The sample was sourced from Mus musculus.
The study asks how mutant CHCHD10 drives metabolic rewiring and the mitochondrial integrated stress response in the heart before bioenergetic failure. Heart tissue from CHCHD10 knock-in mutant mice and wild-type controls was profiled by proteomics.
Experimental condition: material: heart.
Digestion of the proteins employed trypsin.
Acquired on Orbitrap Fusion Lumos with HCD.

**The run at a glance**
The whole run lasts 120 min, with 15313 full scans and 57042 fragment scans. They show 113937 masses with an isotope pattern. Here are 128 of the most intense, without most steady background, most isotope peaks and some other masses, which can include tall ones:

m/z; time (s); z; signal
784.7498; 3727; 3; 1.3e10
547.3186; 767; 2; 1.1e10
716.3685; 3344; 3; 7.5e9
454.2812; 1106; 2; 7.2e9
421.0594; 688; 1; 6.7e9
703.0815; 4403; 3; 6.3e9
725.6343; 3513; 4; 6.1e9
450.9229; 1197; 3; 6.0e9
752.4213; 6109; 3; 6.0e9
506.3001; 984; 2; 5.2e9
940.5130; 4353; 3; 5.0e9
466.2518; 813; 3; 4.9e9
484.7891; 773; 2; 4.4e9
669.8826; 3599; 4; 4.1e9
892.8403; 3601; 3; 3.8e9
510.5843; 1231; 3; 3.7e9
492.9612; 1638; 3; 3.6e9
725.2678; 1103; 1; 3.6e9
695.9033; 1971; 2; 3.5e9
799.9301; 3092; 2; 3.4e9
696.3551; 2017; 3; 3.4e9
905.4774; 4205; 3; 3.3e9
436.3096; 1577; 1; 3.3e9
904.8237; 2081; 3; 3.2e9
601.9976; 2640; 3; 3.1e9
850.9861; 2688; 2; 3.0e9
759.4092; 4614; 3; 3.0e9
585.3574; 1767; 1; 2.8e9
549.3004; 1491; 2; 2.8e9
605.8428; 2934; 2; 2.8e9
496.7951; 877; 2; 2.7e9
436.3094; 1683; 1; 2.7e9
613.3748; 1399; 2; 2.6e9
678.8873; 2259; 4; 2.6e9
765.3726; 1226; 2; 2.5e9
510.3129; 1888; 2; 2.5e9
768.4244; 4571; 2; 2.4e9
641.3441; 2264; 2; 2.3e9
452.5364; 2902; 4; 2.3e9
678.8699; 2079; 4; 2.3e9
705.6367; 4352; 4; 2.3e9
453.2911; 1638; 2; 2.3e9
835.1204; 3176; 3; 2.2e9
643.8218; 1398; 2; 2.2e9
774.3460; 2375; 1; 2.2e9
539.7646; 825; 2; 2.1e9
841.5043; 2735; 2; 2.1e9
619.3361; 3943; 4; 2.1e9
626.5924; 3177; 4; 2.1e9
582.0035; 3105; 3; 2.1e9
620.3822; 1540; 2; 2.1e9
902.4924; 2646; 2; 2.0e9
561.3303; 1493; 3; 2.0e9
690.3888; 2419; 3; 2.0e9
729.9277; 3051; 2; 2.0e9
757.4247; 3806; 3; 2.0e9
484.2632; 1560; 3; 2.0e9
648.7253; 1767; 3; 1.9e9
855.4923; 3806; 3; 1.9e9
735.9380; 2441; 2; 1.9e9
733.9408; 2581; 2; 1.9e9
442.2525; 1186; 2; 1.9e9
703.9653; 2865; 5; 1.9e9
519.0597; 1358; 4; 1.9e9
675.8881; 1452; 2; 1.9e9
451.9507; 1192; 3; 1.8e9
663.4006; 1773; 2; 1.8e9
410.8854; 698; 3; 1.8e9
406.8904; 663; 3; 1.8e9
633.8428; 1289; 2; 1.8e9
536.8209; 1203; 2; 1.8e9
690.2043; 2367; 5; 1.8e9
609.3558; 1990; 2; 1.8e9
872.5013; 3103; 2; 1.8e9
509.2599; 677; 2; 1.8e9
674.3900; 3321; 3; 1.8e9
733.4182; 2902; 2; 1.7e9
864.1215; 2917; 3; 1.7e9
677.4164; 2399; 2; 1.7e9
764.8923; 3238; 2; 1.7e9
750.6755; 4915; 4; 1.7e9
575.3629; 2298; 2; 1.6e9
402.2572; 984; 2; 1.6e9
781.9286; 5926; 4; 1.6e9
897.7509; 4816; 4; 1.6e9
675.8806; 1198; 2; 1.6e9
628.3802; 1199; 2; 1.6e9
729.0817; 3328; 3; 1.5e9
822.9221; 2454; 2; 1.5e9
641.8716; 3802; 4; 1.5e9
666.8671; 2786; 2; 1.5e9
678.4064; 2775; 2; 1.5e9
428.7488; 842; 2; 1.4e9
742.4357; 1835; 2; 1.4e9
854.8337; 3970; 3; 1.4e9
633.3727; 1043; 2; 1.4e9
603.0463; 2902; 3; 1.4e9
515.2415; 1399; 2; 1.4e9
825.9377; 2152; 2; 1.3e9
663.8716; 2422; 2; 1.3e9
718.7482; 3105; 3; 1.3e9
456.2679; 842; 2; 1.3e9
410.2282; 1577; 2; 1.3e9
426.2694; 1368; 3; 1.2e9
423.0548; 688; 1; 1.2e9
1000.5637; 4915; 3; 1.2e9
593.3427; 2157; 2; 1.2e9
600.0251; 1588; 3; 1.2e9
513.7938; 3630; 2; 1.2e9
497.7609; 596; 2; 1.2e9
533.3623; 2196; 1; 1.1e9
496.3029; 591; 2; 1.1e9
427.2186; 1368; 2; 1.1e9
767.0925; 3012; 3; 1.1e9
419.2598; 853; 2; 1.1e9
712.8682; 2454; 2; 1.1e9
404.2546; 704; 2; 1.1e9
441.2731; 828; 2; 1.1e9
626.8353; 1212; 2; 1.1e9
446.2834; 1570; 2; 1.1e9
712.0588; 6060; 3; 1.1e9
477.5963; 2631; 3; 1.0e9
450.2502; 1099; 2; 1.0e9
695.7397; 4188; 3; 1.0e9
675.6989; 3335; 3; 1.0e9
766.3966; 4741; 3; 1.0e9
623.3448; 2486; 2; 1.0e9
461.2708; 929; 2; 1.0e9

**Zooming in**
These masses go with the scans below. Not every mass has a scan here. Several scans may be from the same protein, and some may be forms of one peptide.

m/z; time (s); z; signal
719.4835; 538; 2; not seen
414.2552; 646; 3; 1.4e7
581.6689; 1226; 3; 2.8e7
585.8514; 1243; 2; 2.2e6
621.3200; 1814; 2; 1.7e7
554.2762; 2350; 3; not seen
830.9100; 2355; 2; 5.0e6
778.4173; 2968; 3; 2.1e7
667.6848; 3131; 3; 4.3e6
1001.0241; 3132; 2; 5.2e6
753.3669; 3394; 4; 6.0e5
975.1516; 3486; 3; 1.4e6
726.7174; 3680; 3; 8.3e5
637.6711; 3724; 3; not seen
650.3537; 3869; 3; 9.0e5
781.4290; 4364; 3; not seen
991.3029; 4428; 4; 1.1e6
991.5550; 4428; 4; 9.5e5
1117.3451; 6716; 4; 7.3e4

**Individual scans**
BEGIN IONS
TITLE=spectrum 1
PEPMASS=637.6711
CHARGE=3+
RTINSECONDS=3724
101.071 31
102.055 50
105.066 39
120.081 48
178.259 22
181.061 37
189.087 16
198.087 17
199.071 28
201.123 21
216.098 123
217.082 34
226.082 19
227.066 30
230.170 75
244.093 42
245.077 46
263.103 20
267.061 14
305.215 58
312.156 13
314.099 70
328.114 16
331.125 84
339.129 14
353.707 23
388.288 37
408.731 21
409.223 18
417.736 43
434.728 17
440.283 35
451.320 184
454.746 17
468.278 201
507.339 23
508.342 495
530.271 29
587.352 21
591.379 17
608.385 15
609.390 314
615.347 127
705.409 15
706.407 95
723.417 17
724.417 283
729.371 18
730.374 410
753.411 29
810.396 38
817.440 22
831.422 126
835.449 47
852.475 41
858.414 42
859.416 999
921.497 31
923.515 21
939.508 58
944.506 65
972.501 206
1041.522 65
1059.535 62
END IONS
Explained peaks: b4 at 859.416, y2 at 508.342, b3 at 730.374, y3 at 609.390, y4 at 724.417, b5 at 972.501, b1 at 468.278, y1 at 451.320, b2 at 615.347, a4 at 831.422, SQ internal at 216.098, y4-H2O at 706.407, SQD internal at 331.125, b6-H2O at 1041.522, a5 at 944.506, b6 at 1059.535, cleaved tag at 305.215, y6 at 939.508, imm E at 102.055, imm F at 120.081, y5-NH3 at 835.449, DE internal at 245.077, y5-H2O^2 at 417.736, QD internal at 244.093, y5 at 852.475, a1 at 440.283, DT internal at 217.082, y6-H2O at 921.497, imm Q at 101.071, DE-H2O internal at 227.066, DT-H2O internal at 199.071, y4-H2O^2 at 353.707, IS internal at 201.123, a2 at 587.352, FD internal at 263.103, SQ-H2O internal at 198.087, y3-H2O at 591.379, DT-CO internal at 189.087
Peptide call: [+304.2071]-YFDEISQDTGK[+304.2071] - near certain

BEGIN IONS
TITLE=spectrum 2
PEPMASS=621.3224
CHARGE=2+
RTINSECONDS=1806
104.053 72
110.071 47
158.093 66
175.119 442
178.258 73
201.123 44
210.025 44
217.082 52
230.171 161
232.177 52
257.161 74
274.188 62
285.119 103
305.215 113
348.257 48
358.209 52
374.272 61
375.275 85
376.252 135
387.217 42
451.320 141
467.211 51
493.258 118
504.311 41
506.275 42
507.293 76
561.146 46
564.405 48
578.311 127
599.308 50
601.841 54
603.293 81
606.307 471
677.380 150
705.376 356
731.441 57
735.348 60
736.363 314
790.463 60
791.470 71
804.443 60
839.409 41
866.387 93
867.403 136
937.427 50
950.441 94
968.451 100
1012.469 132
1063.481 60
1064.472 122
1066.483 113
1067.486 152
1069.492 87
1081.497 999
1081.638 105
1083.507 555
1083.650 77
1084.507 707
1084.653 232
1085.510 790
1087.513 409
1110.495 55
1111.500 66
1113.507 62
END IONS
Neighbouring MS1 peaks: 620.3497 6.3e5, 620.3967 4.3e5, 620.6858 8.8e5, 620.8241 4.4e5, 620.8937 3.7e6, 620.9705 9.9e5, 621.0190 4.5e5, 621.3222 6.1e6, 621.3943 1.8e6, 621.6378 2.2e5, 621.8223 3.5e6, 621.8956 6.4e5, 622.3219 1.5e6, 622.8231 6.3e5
Explained peaks: y1 at 175.119, b4 at 736.363, b5 at 867.403, b1 at 376.252, cleaved tag at 305.215, b6 at 968.451, b6-H2O at 950.441, y7 at 866.387, y5-NH3 at 603.293, b2 at 507.293, y2-NH3 at 257.161, imm M at 104.053, y1-NH3 at 158.093, y2 at 274.188, y6 at 735.348, y3-NH3 at 358.209, a1 at 348.257, y4 at 506.275, a5 at 839.409
Peptide call: [+304.2071]-AMDNMTVR - near certain

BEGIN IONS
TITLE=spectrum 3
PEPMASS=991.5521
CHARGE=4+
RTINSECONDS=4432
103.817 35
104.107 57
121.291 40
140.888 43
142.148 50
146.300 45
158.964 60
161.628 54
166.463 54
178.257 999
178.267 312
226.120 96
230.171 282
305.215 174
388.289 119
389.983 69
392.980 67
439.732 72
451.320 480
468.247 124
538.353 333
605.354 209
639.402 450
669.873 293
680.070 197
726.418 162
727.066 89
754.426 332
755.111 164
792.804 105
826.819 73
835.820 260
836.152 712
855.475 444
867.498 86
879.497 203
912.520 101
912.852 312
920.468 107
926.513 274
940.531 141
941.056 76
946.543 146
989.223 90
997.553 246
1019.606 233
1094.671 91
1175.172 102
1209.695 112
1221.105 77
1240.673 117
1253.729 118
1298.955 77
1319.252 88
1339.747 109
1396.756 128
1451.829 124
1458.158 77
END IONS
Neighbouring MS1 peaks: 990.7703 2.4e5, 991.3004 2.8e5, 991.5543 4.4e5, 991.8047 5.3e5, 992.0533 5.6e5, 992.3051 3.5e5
Explained peaks: b14^3 M+1 at 836.152, y1 at 451.320, y3 at 639.402, y5 at 855.475, y2 at 538.353, y4 at 754.426, b16^3 M+1 at 912.852, b6^2 at 669.873, y6 at 926.513, b14^3 at 835.820, y7 at 997.553, b10^2 at 1019.606, b5^2 at 605.354, b15^3 at 879.497, b10^3 at 680.070, cleaved tag at 305.215, b12^3 at 755.111, b7^2 at 726.418, PQLE internal at 468.247, b7 at 1451.829, b5 at 1209.695, b13^3 at 792.804, b16^3 at 912.520, PQ internal at 226.120, b4 at 1094.671, b18^3 at 989.223
Peptide call: [+304.2071]-K[+304.2071]EVEDELGPK[+304.2071]PQLEMVTEAATDTSK[+304.2071] via the M+1 peak - very likely; [+304.2071]-K[+304.2071]EVEDELGPK[+304.2071]PQ[+0.9840]LEMVTEAATDTSK[+304.2071] - long shot

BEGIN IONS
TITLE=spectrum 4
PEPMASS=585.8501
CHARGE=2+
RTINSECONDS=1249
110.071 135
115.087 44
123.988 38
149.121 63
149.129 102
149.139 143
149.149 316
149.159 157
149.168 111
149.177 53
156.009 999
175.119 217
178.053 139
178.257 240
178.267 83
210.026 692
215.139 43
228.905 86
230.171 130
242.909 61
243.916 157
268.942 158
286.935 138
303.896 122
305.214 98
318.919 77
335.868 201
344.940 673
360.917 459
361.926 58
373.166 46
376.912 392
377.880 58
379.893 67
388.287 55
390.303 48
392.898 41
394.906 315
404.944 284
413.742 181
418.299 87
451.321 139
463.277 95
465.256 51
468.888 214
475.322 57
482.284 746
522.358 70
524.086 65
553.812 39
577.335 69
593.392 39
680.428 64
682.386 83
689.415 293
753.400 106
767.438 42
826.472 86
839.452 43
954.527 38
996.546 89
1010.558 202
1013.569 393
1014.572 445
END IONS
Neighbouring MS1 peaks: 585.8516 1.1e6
Explained peaks: y4 at 482.284, b4 at 689.415, y1 at 175.119, b5^2 at 413.742, imm H at 110.071, y7 at 753.400, cleaved tag at 305.214, b6^2 at 463.277, b1 at 418.299, b5 at 826.472, prec-NH3^2 at 577.335, b2 at 475.322, y4-NH3 at 465.256, a1 at 390.303
Peptide call: [+304.2071]-IGVDHVAR - very likely

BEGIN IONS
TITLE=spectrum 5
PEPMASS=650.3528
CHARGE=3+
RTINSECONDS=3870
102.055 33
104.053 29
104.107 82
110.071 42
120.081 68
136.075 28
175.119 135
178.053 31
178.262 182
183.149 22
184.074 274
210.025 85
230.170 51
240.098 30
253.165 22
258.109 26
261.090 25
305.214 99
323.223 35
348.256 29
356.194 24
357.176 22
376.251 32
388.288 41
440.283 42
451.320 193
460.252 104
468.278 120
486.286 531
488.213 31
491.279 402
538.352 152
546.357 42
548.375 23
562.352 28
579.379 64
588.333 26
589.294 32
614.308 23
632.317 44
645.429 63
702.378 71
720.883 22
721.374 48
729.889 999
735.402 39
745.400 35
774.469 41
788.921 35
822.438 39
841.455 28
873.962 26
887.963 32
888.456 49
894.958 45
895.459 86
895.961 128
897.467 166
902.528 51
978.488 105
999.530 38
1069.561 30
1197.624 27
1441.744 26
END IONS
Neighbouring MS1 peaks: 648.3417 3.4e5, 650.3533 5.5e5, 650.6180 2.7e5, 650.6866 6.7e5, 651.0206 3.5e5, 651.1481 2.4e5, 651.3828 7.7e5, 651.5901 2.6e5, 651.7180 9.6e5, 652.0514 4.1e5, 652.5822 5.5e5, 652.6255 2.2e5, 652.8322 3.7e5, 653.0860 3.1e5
Explained peaks: y12^2 at 729.889, y8^2 at 486.286, b2 at 491.279, y1 at 175.119, b6 at 978.488, y4 at 460.252, cleaved tag at 305.214, y6 at 702.378, imm F at 120.081, y12-NH3^2 at 721.374, b4 at 735.402, b10^2 at 745.400, b11^2 at 788.921, imm E at 102.055, b1 at 376.251, y5 at 589.294, b13^2 at 887.963, DPFQ internal at 488.213, y9-NH3 at 1069.561, a1 at 348.256, y7-NH3 at 841.455, y10-NH3 at 1197.624, b3 at 588.333, y12-NH3 at 1441.744, y3-NH3 at 356.194, QDL internal at 357.176, y12-H2O^2 at 720.883
Peptide call: [+304.2071]-ADPFQDLRLESPTR - near certain

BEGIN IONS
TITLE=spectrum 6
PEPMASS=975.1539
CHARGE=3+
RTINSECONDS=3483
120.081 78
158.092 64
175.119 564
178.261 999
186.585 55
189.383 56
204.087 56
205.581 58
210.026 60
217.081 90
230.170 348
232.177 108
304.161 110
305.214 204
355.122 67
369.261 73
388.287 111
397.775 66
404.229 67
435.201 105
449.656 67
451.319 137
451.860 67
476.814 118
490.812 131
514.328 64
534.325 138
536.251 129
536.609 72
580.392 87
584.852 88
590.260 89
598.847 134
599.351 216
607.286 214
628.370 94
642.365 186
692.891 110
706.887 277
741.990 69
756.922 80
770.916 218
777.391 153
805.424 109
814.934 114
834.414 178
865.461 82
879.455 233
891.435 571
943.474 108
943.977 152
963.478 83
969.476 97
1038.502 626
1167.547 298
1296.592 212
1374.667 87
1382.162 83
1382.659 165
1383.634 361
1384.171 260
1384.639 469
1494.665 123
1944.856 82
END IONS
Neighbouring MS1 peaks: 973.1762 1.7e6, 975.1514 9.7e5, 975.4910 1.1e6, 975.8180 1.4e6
Explained peaks: y10 at 1038.502, y9 at 891.435, y1 at 175.119, y11 at 1167.547, b7^2 at 706.887, b8^2 at 770.916, y5 at 607.286, y12 at 1296.592, cleaved tag at 305.214, b6^2 at 642.365, y8 at 834.414, y7 at 777.391, b11^2 M+1 at 943.977, b4^2 at 534.325, b5^2 at 598.847, b3^2 at 490.812, y4 at 536.251, y14-NH3 at 1494.665, y2 at 304.161, b9-H2O^2 at 805.424, b11^2 at 943.474, y3 at 435.201, prec-NH3^3 at 969.476, SE internal at 217.081, y5-NH3 at 590.260, imm F at 120.081, b1^2 at 369.261, b2^2 at 397.775, y1-NH3 at 158.092
Peptide call: [+304.2071]-K[+304.2071]GWSESEQSEEFGGGIATMER - near certain

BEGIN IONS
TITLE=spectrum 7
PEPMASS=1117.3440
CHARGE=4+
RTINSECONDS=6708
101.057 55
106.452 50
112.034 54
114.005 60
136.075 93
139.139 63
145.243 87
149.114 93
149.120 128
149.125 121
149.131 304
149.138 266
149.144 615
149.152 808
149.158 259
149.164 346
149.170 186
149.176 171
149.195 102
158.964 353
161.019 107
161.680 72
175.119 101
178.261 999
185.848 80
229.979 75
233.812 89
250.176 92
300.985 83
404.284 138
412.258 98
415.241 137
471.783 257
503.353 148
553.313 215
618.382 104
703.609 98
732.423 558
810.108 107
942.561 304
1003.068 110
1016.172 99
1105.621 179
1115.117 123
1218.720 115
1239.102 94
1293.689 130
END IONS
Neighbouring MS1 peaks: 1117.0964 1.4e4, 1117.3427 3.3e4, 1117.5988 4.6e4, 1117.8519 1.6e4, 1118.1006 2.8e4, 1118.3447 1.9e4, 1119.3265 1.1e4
Explained peaks: b4 at 732.423, b6 at 942.561, b7 at 1105.621, b2 at 503.353, b1 at 404.284, y20^2 at 1293.689, b8 at 1218.720, y18^3 at 810.108, b3 at 618.382, y1 at 175.119, imm Y at 136.075
Peptide call: [+304.2071]-VVDNPIYLSDM[+15.9949]GAALTGAESHELQDVLEETNILK[+304.2071]R via the M+1 peak - likely

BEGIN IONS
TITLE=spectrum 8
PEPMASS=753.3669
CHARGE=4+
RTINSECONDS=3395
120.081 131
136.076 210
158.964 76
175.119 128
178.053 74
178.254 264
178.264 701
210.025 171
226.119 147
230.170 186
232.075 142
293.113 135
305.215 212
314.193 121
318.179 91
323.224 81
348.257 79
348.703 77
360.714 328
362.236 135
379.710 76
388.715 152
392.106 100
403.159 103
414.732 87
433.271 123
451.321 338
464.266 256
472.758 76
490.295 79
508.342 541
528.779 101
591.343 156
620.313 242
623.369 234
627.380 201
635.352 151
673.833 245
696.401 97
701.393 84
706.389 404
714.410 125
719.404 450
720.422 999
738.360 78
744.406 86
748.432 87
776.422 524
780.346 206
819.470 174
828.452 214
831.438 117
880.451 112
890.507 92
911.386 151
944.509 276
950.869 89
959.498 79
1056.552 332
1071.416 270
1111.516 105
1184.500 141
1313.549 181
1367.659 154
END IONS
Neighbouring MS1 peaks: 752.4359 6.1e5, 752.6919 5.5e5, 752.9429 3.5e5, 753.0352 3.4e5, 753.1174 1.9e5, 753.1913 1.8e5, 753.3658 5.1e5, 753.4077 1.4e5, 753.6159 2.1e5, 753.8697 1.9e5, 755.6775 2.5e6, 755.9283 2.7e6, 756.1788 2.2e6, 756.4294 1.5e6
Explained peaks: y4 at 720.422, y2 at 508.342, b5 at 776.422, b4 at 719.404, y1 at 451.321, y4^2 at 360.714, b7 at 944.509, y3 at 623.369, cleaved tag at 305.215, imm Y at 136.076, b3 at 591.343, GPA internal at 226.119, imm F at 120.081, b1 at 433.271, y5 at 880.451, y7 at 1111.516, C[+57.0215]AC[+57.0215] internal at 392.106, a5 at 748.432, b4-H2O at 701.393, b2 at 490.295
Peptide call: [+304.2071]-QGTQGPAGSSNGFYEIC[+57.0215]AC[+57.0215]PDGK[+304.2071] via the M+1 peak - near certain

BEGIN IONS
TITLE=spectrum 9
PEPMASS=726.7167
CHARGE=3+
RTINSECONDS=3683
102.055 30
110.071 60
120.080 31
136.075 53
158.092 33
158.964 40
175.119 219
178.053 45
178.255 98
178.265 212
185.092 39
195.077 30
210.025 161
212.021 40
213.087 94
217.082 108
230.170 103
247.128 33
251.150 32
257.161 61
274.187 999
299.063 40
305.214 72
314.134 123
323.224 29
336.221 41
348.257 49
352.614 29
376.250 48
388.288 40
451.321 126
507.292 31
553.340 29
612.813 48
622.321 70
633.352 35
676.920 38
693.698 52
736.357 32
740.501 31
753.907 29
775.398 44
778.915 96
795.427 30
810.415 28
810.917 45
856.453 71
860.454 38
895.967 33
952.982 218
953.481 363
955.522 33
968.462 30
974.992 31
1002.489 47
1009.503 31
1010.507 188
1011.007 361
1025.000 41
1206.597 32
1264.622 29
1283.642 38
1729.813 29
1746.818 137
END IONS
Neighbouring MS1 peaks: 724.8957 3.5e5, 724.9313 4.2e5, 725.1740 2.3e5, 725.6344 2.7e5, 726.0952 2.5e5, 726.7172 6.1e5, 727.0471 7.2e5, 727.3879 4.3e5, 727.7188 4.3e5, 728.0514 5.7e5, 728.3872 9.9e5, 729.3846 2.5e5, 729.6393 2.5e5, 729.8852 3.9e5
Relative to scan 2, the neutral mass is about 936.50 Da heavier. The peaks in common include that scan's b1, b2, b4, y1 and y2.
Explained peaks: y2 at 274.187, b15^2 M+1 at 953.481, y1 at 175.119, b15^2 at 952.982, y14^2 at 778.915, cleaved tag at 305.214, y8 at 856.453, b3 at 622.321, y2-NH3 at 257.161, a1 at 348.257, b1 at 376.250, b12^2 M+1 at 810.917, y9 at 955.522, y1-NH3 at 158.092, b4 at 736.357, b8-NH3 at 1206.597, b2 at 507.292, imm E at 102.055, b12^2 at 810.415
Peptide call: [+304.2071]-AMDNMTVRVPEAVADVR - near certain

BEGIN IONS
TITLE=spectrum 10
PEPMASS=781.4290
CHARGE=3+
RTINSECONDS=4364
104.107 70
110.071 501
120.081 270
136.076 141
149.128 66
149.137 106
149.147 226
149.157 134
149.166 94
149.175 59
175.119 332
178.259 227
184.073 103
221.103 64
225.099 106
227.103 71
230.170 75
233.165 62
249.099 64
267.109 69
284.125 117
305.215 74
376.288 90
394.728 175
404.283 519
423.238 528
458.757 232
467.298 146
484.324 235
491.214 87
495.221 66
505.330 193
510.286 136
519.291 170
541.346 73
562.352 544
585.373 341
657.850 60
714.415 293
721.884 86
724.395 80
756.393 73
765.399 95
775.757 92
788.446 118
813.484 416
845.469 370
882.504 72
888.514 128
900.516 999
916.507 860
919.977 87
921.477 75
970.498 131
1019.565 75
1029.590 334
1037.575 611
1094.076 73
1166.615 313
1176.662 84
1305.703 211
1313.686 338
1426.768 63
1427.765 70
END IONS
Explained peaks: y8 at 900.516, b7 at 916.507, y9 at 1037.575, b3 at 562.352, b1 at 404.283, imm H at 110.071, y7 at 813.484, b6 at 845.469, y5 at 585.373, y11 at 1313.686, b8 at 1029.590, y1 at 175.119, y10 at 1166.615, y6 at 714.415, imm F at 120.081, y4 at 484.324, b10 at 1305.703, b2 at 505.330, y9^2 at 519.291, y4-NH3 at 467.298, y9-H2O^2 at 510.286, a7 at 888.514, b5 at 788.446, GPE internal at 284.125, HS internal at 225.099, b12^2 at 765.399, prec-NH3^3 at 775.757, a1 at 376.288, b11^2 at 721.884, b9 at 1176.662, y9-H2O at 1019.565, cleaved tag at 305.215, b12-H2O^2 at 756.393, y8-H2O at 882.504, PE internal at 227.103, y12 M+1 at 1427.765, EH internal at 267.109, EH-H2O internal at 249.099, y12 at 1426.768
Peptide call: [+304.2071]-VTGPEGALFEHSVETPLVR - near certain

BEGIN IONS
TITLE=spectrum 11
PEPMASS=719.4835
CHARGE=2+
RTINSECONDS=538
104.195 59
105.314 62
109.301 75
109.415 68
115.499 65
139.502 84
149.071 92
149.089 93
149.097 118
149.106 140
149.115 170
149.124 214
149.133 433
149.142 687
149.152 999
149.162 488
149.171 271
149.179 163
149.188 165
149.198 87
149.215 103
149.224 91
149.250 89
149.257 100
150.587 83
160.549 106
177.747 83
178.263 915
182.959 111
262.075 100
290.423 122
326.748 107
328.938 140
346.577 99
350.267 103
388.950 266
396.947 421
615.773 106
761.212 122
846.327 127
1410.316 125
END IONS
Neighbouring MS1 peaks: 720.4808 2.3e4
Explained peaks: no assignments
Peptide call: none found

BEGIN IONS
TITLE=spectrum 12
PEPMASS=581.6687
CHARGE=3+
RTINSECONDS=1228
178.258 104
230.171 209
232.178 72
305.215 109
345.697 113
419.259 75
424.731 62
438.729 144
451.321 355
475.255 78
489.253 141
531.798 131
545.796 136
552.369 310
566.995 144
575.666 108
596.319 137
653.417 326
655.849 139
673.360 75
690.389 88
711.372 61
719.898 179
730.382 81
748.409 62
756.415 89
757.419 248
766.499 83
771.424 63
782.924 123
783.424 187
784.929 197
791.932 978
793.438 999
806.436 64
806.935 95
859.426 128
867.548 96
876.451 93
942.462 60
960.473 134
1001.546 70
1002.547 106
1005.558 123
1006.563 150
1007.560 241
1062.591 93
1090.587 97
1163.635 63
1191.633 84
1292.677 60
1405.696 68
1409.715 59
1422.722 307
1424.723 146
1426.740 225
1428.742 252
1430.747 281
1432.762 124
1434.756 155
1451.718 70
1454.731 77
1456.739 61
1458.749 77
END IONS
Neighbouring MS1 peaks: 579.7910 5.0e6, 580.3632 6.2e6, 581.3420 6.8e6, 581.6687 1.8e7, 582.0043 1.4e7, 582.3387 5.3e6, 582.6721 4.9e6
Explained peaks: y1 at 451.321, y3 at 653.417, y2 at 552.369, b5^2 at 438.729, b6^2 at 489.253, b8^2 at 596.319, b7^2 at 545.796, b6-NH3 at 960.473, b5-NH3 at 859.426, b3^2 at 345.697, cleaved tag at 305.215, prec-H2O^3 at 575.666, b7 at 1090.587, y5 at 867.548, b5 at 876.451, a7 at 1062.591, b3 at 690.389, b8 at 1191.633, y4 at 766.499, b4-NH3 at 730.382, b3-NH3 at 673.360, b1 at 419.259, a8 at 1163.635, b9 at 1292.677
Peptide call: [+304.2071]-NRDGETLTTK[+304.2071] - near certain

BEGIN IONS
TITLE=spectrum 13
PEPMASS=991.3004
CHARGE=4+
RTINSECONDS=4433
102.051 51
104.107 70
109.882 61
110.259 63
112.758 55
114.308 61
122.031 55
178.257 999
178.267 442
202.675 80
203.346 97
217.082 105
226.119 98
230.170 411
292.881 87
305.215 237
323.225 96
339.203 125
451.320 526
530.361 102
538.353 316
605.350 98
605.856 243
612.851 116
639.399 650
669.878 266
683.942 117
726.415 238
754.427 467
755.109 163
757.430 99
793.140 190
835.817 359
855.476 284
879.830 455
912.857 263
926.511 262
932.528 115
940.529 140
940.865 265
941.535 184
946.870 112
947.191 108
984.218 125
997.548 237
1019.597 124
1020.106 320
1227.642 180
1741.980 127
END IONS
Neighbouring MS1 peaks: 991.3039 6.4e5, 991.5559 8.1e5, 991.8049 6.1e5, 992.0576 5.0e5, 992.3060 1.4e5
Explained peaks: y3 at 639.399, y1 at 451.320, y4 at 754.427, b14^3 at 835.817, y2 at 538.353, y5 at 855.476, b6^2 at 669.878, y6 at 926.511, b7^2 at 726.415, cleaved tag at 305.215, y7 at 997.548, y9 at 1227.642, b12^3 at 755.109, PQL internal at 339.203, b10^2 at 1019.597, b5^2 at 605.350
Peptide call: [+304.2071]-K[+304.2071]EVEDELGPK[+304.2071]PQLEMVTEAATDTSK[+304.2071] - near certain

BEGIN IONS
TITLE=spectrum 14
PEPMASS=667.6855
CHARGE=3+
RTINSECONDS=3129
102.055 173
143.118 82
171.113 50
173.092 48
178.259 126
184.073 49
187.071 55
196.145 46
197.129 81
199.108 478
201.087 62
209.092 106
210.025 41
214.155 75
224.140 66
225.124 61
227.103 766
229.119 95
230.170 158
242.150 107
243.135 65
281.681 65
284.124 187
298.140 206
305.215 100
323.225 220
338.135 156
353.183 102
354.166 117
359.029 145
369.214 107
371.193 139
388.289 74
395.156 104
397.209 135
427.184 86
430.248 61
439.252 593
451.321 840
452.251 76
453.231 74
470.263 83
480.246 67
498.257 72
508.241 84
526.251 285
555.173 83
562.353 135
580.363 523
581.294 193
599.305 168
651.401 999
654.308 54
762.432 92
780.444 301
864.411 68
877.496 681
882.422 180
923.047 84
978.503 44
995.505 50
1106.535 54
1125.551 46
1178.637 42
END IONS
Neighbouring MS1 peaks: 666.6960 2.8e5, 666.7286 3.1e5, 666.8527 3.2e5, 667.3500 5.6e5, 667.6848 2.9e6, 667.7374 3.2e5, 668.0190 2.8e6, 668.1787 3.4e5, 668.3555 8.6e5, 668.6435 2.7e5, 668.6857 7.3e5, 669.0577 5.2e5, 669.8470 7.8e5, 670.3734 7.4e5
Explained peaks: y3 at 651.401, y1 at 451.321, EP internal at 227.103, y5 at 877.496, y5^2 at 439.252, y2 at 580.363, EP-CO internal at 199.108, y4 at 780.444, PEGLE internal at 526.251, PEA internal at 298.140, b5-H2O at 581.294, PEG internal at 284.124, b8 at 882.422, imm E at 102.055, b5 at 599.305, b3 at 371.193, PEGL internal at 397.209, y2-H2O at 562.353, b3-NH3 at 354.166, b2 at 242.150, EP-H2O internal at 209.092, b3-H2O at 353.183, cleaved tag at 305.215, EV internal at 229.119, y4-H2O at 762.432, EPEA internal at 427.184, b4 at 470.263, GL-CO internal at 143.118, b4-H2O at 452.251, a2 at 214.155, b4-NH3 at 453.231, b8-H2O at 864.411, b2-H2O at 224.140, LE internal at 243.135, y2-H2O^2 at 281.681, EA internal at 201.087, b2-NH3 at 225.124, y5-H2O^2 at 430.248, EG internal at 187.071, b10-H2O at 1106.535, b9 at 995.505, GL internal at 171.113, EA-CO internal at 173.092
Peptide call: QLEVEPEGLEPEAEK[+304.2071] - near certain

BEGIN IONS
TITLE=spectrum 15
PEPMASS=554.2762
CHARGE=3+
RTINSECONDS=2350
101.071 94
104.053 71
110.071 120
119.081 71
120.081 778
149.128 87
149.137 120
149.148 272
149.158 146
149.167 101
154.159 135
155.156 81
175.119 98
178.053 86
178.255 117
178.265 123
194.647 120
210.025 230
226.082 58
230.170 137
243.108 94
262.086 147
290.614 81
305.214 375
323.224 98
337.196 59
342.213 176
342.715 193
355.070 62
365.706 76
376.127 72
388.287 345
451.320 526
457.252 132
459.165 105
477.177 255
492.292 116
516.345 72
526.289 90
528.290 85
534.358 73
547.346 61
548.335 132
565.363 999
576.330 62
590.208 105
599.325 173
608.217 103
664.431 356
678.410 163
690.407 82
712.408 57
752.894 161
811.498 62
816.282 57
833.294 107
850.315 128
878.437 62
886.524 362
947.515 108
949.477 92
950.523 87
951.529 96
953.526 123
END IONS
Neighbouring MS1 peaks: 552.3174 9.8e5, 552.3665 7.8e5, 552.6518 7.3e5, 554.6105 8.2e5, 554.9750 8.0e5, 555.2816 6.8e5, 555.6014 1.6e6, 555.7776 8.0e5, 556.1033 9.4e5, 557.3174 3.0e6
Explained peaks: y2 at 565.363, imm F at 120.081, y1 at 451.320, cleaved tag at 305.214, y3 at 664.431, b4 at 477.177, b2 at 262.086, y2-NH3 at 548.335, b7 at 850.315, b7-NH3 at 833.294, b5-H2O at 590.208, b4-H2O at 459.165, b5 at 608.217, imm Q at 101.071, b3 at 376.127, imm M at 104.053, y4 at 811.498
Peptide call: TC[+57.0215]NTMNQFVNK[+304.2071] - near certain

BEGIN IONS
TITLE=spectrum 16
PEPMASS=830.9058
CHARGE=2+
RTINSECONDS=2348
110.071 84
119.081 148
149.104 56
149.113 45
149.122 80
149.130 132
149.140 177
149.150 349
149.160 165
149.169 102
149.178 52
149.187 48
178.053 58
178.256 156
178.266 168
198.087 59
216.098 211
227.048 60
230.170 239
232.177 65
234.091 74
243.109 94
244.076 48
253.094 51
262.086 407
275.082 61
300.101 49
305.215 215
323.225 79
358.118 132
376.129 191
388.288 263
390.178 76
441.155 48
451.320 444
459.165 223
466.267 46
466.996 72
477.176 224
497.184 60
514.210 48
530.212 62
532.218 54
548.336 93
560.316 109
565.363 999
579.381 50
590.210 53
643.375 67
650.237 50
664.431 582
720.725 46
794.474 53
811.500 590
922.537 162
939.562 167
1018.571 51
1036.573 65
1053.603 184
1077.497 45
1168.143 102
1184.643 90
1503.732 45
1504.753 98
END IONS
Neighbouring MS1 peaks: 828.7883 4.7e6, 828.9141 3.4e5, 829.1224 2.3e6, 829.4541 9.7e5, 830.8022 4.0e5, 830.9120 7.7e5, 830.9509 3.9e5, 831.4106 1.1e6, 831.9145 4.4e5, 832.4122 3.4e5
Same neutral mass as scan 15, at another charge and at about the same time. The peaks in common include scan 15's b2, b3, b4, y1, y2, y3 and y4.
Explained peaks: y2 at 565.363, y4 at 811.500, y3 at 664.431, y1 at 451.320, b2 at 262.086, b4 at 477.176, b4-H2O at 459.165, cleaved tag at 305.215, NT internal at 216.098, b3 at 376.129, y6 at 1053.603, y5 at 939.562, y5-NH3 at 922.537, b3-H2O at 358.118, NQ internal at 243.109, y2-NH3 at 548.336, y7 at 1184.643, NQF internal at 390.178, a2 at 234.091, y6-NH3 at 1036.573, C[+57.0215]N internal at 275.082, NT-H2O internal at 198.087, y4-NH3 at 794.474, b5-H2O at 590.210, b2-H2O at 244.076
Peptide call: TC[+57.0215]NTMNQFVNK[+304.2071] - very likely

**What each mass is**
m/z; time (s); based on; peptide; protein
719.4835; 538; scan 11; unlabelled; -
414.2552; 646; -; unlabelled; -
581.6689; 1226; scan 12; [+304.2071]-NRDGETLTTK[+304.2071]; Fdx1
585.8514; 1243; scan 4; [+304.2071]-IGVDHVAR; Cops6
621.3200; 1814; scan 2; [+304.2071]-AMDNMTVR; Fdx1
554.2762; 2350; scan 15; TC[+57.0215]NTMNQFVNK[+304.2071]; Cops6
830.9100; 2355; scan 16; TC[+57.0215]NTMNQFVNK[+304.2071]; Cops6
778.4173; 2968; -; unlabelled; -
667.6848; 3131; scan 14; QLEVEPEGLEPEAEK[+304.2071]; Lonp1
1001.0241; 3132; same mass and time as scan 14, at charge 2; QLEVEPEGLEPEAEK[+304.2071]; Lonp1
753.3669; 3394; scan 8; [+304.2071]-QGTQGPAGSSNGFYEIC[+57.0215]AC[+57.0215]PDGK[+304.2071] via the M+1 peak; Sgcg
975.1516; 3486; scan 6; [+304.2071]-K[+304.2071]GWSESEQSEEFGGGIATMER; Lima1
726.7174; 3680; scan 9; [+304.2071]-AMDNMTVRVPEAVADVR; Fdx1
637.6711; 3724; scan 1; [+304.2071]-YFDEISQDTGK[+304.2071]; Etf1
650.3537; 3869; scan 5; [+304.2071]-ADPFQDLRLESPTR; Sgcg
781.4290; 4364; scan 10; [+304.2071]-VTGPEGALFEHSVETPLVR; Sgcg
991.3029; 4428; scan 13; [+304.2071]-K[+304.2071]EVEDELGPK[+304.2071]PQLEMVTEAATDTSK[+304.2071]; Lonp1
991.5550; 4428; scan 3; [+304.2071]-K[+304.2071]EVEDELGPK[+304.2071]PQLEMVTEAATDTSK[+304.2071] via the M+1 peak; Lonp1
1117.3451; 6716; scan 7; [+304.2071]-VVDNPIYLSDM[+15.9949]GAALTGAESHELQDVLEETNILK[+304.2071]R via the M+1 peak (uncertain); Lonp1, if the peptide is right

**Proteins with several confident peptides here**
- Scans 2, 9 and 12: 3 peptides of Adrenodoxin, mitochondrial (Fdx1, P46656). These scans cover residues 77-86 and 163-179 of its 188 residues.
- Scans 3, 13 and 14: 2 peptides of Lon protease homolog, mitochondrial (Lonp1, Q8CGK3). These scans cover residues 207-221 and 233-257 of its 949 residues. Scan 7 may belong here too.
- Scans 4, 15 and 16: 2 peptides of COP9 signalosome complex subunit 6 (Cops6, O88545). These scans cover residues 195-202 and 295-305 of its 324 residues.
- Scans 5, 8 and 10: 3 peptides of Gamma-sarcoglycan (Sgcg, P82348). These scans cover residues 167-199 and 249-271 of its 291 residues.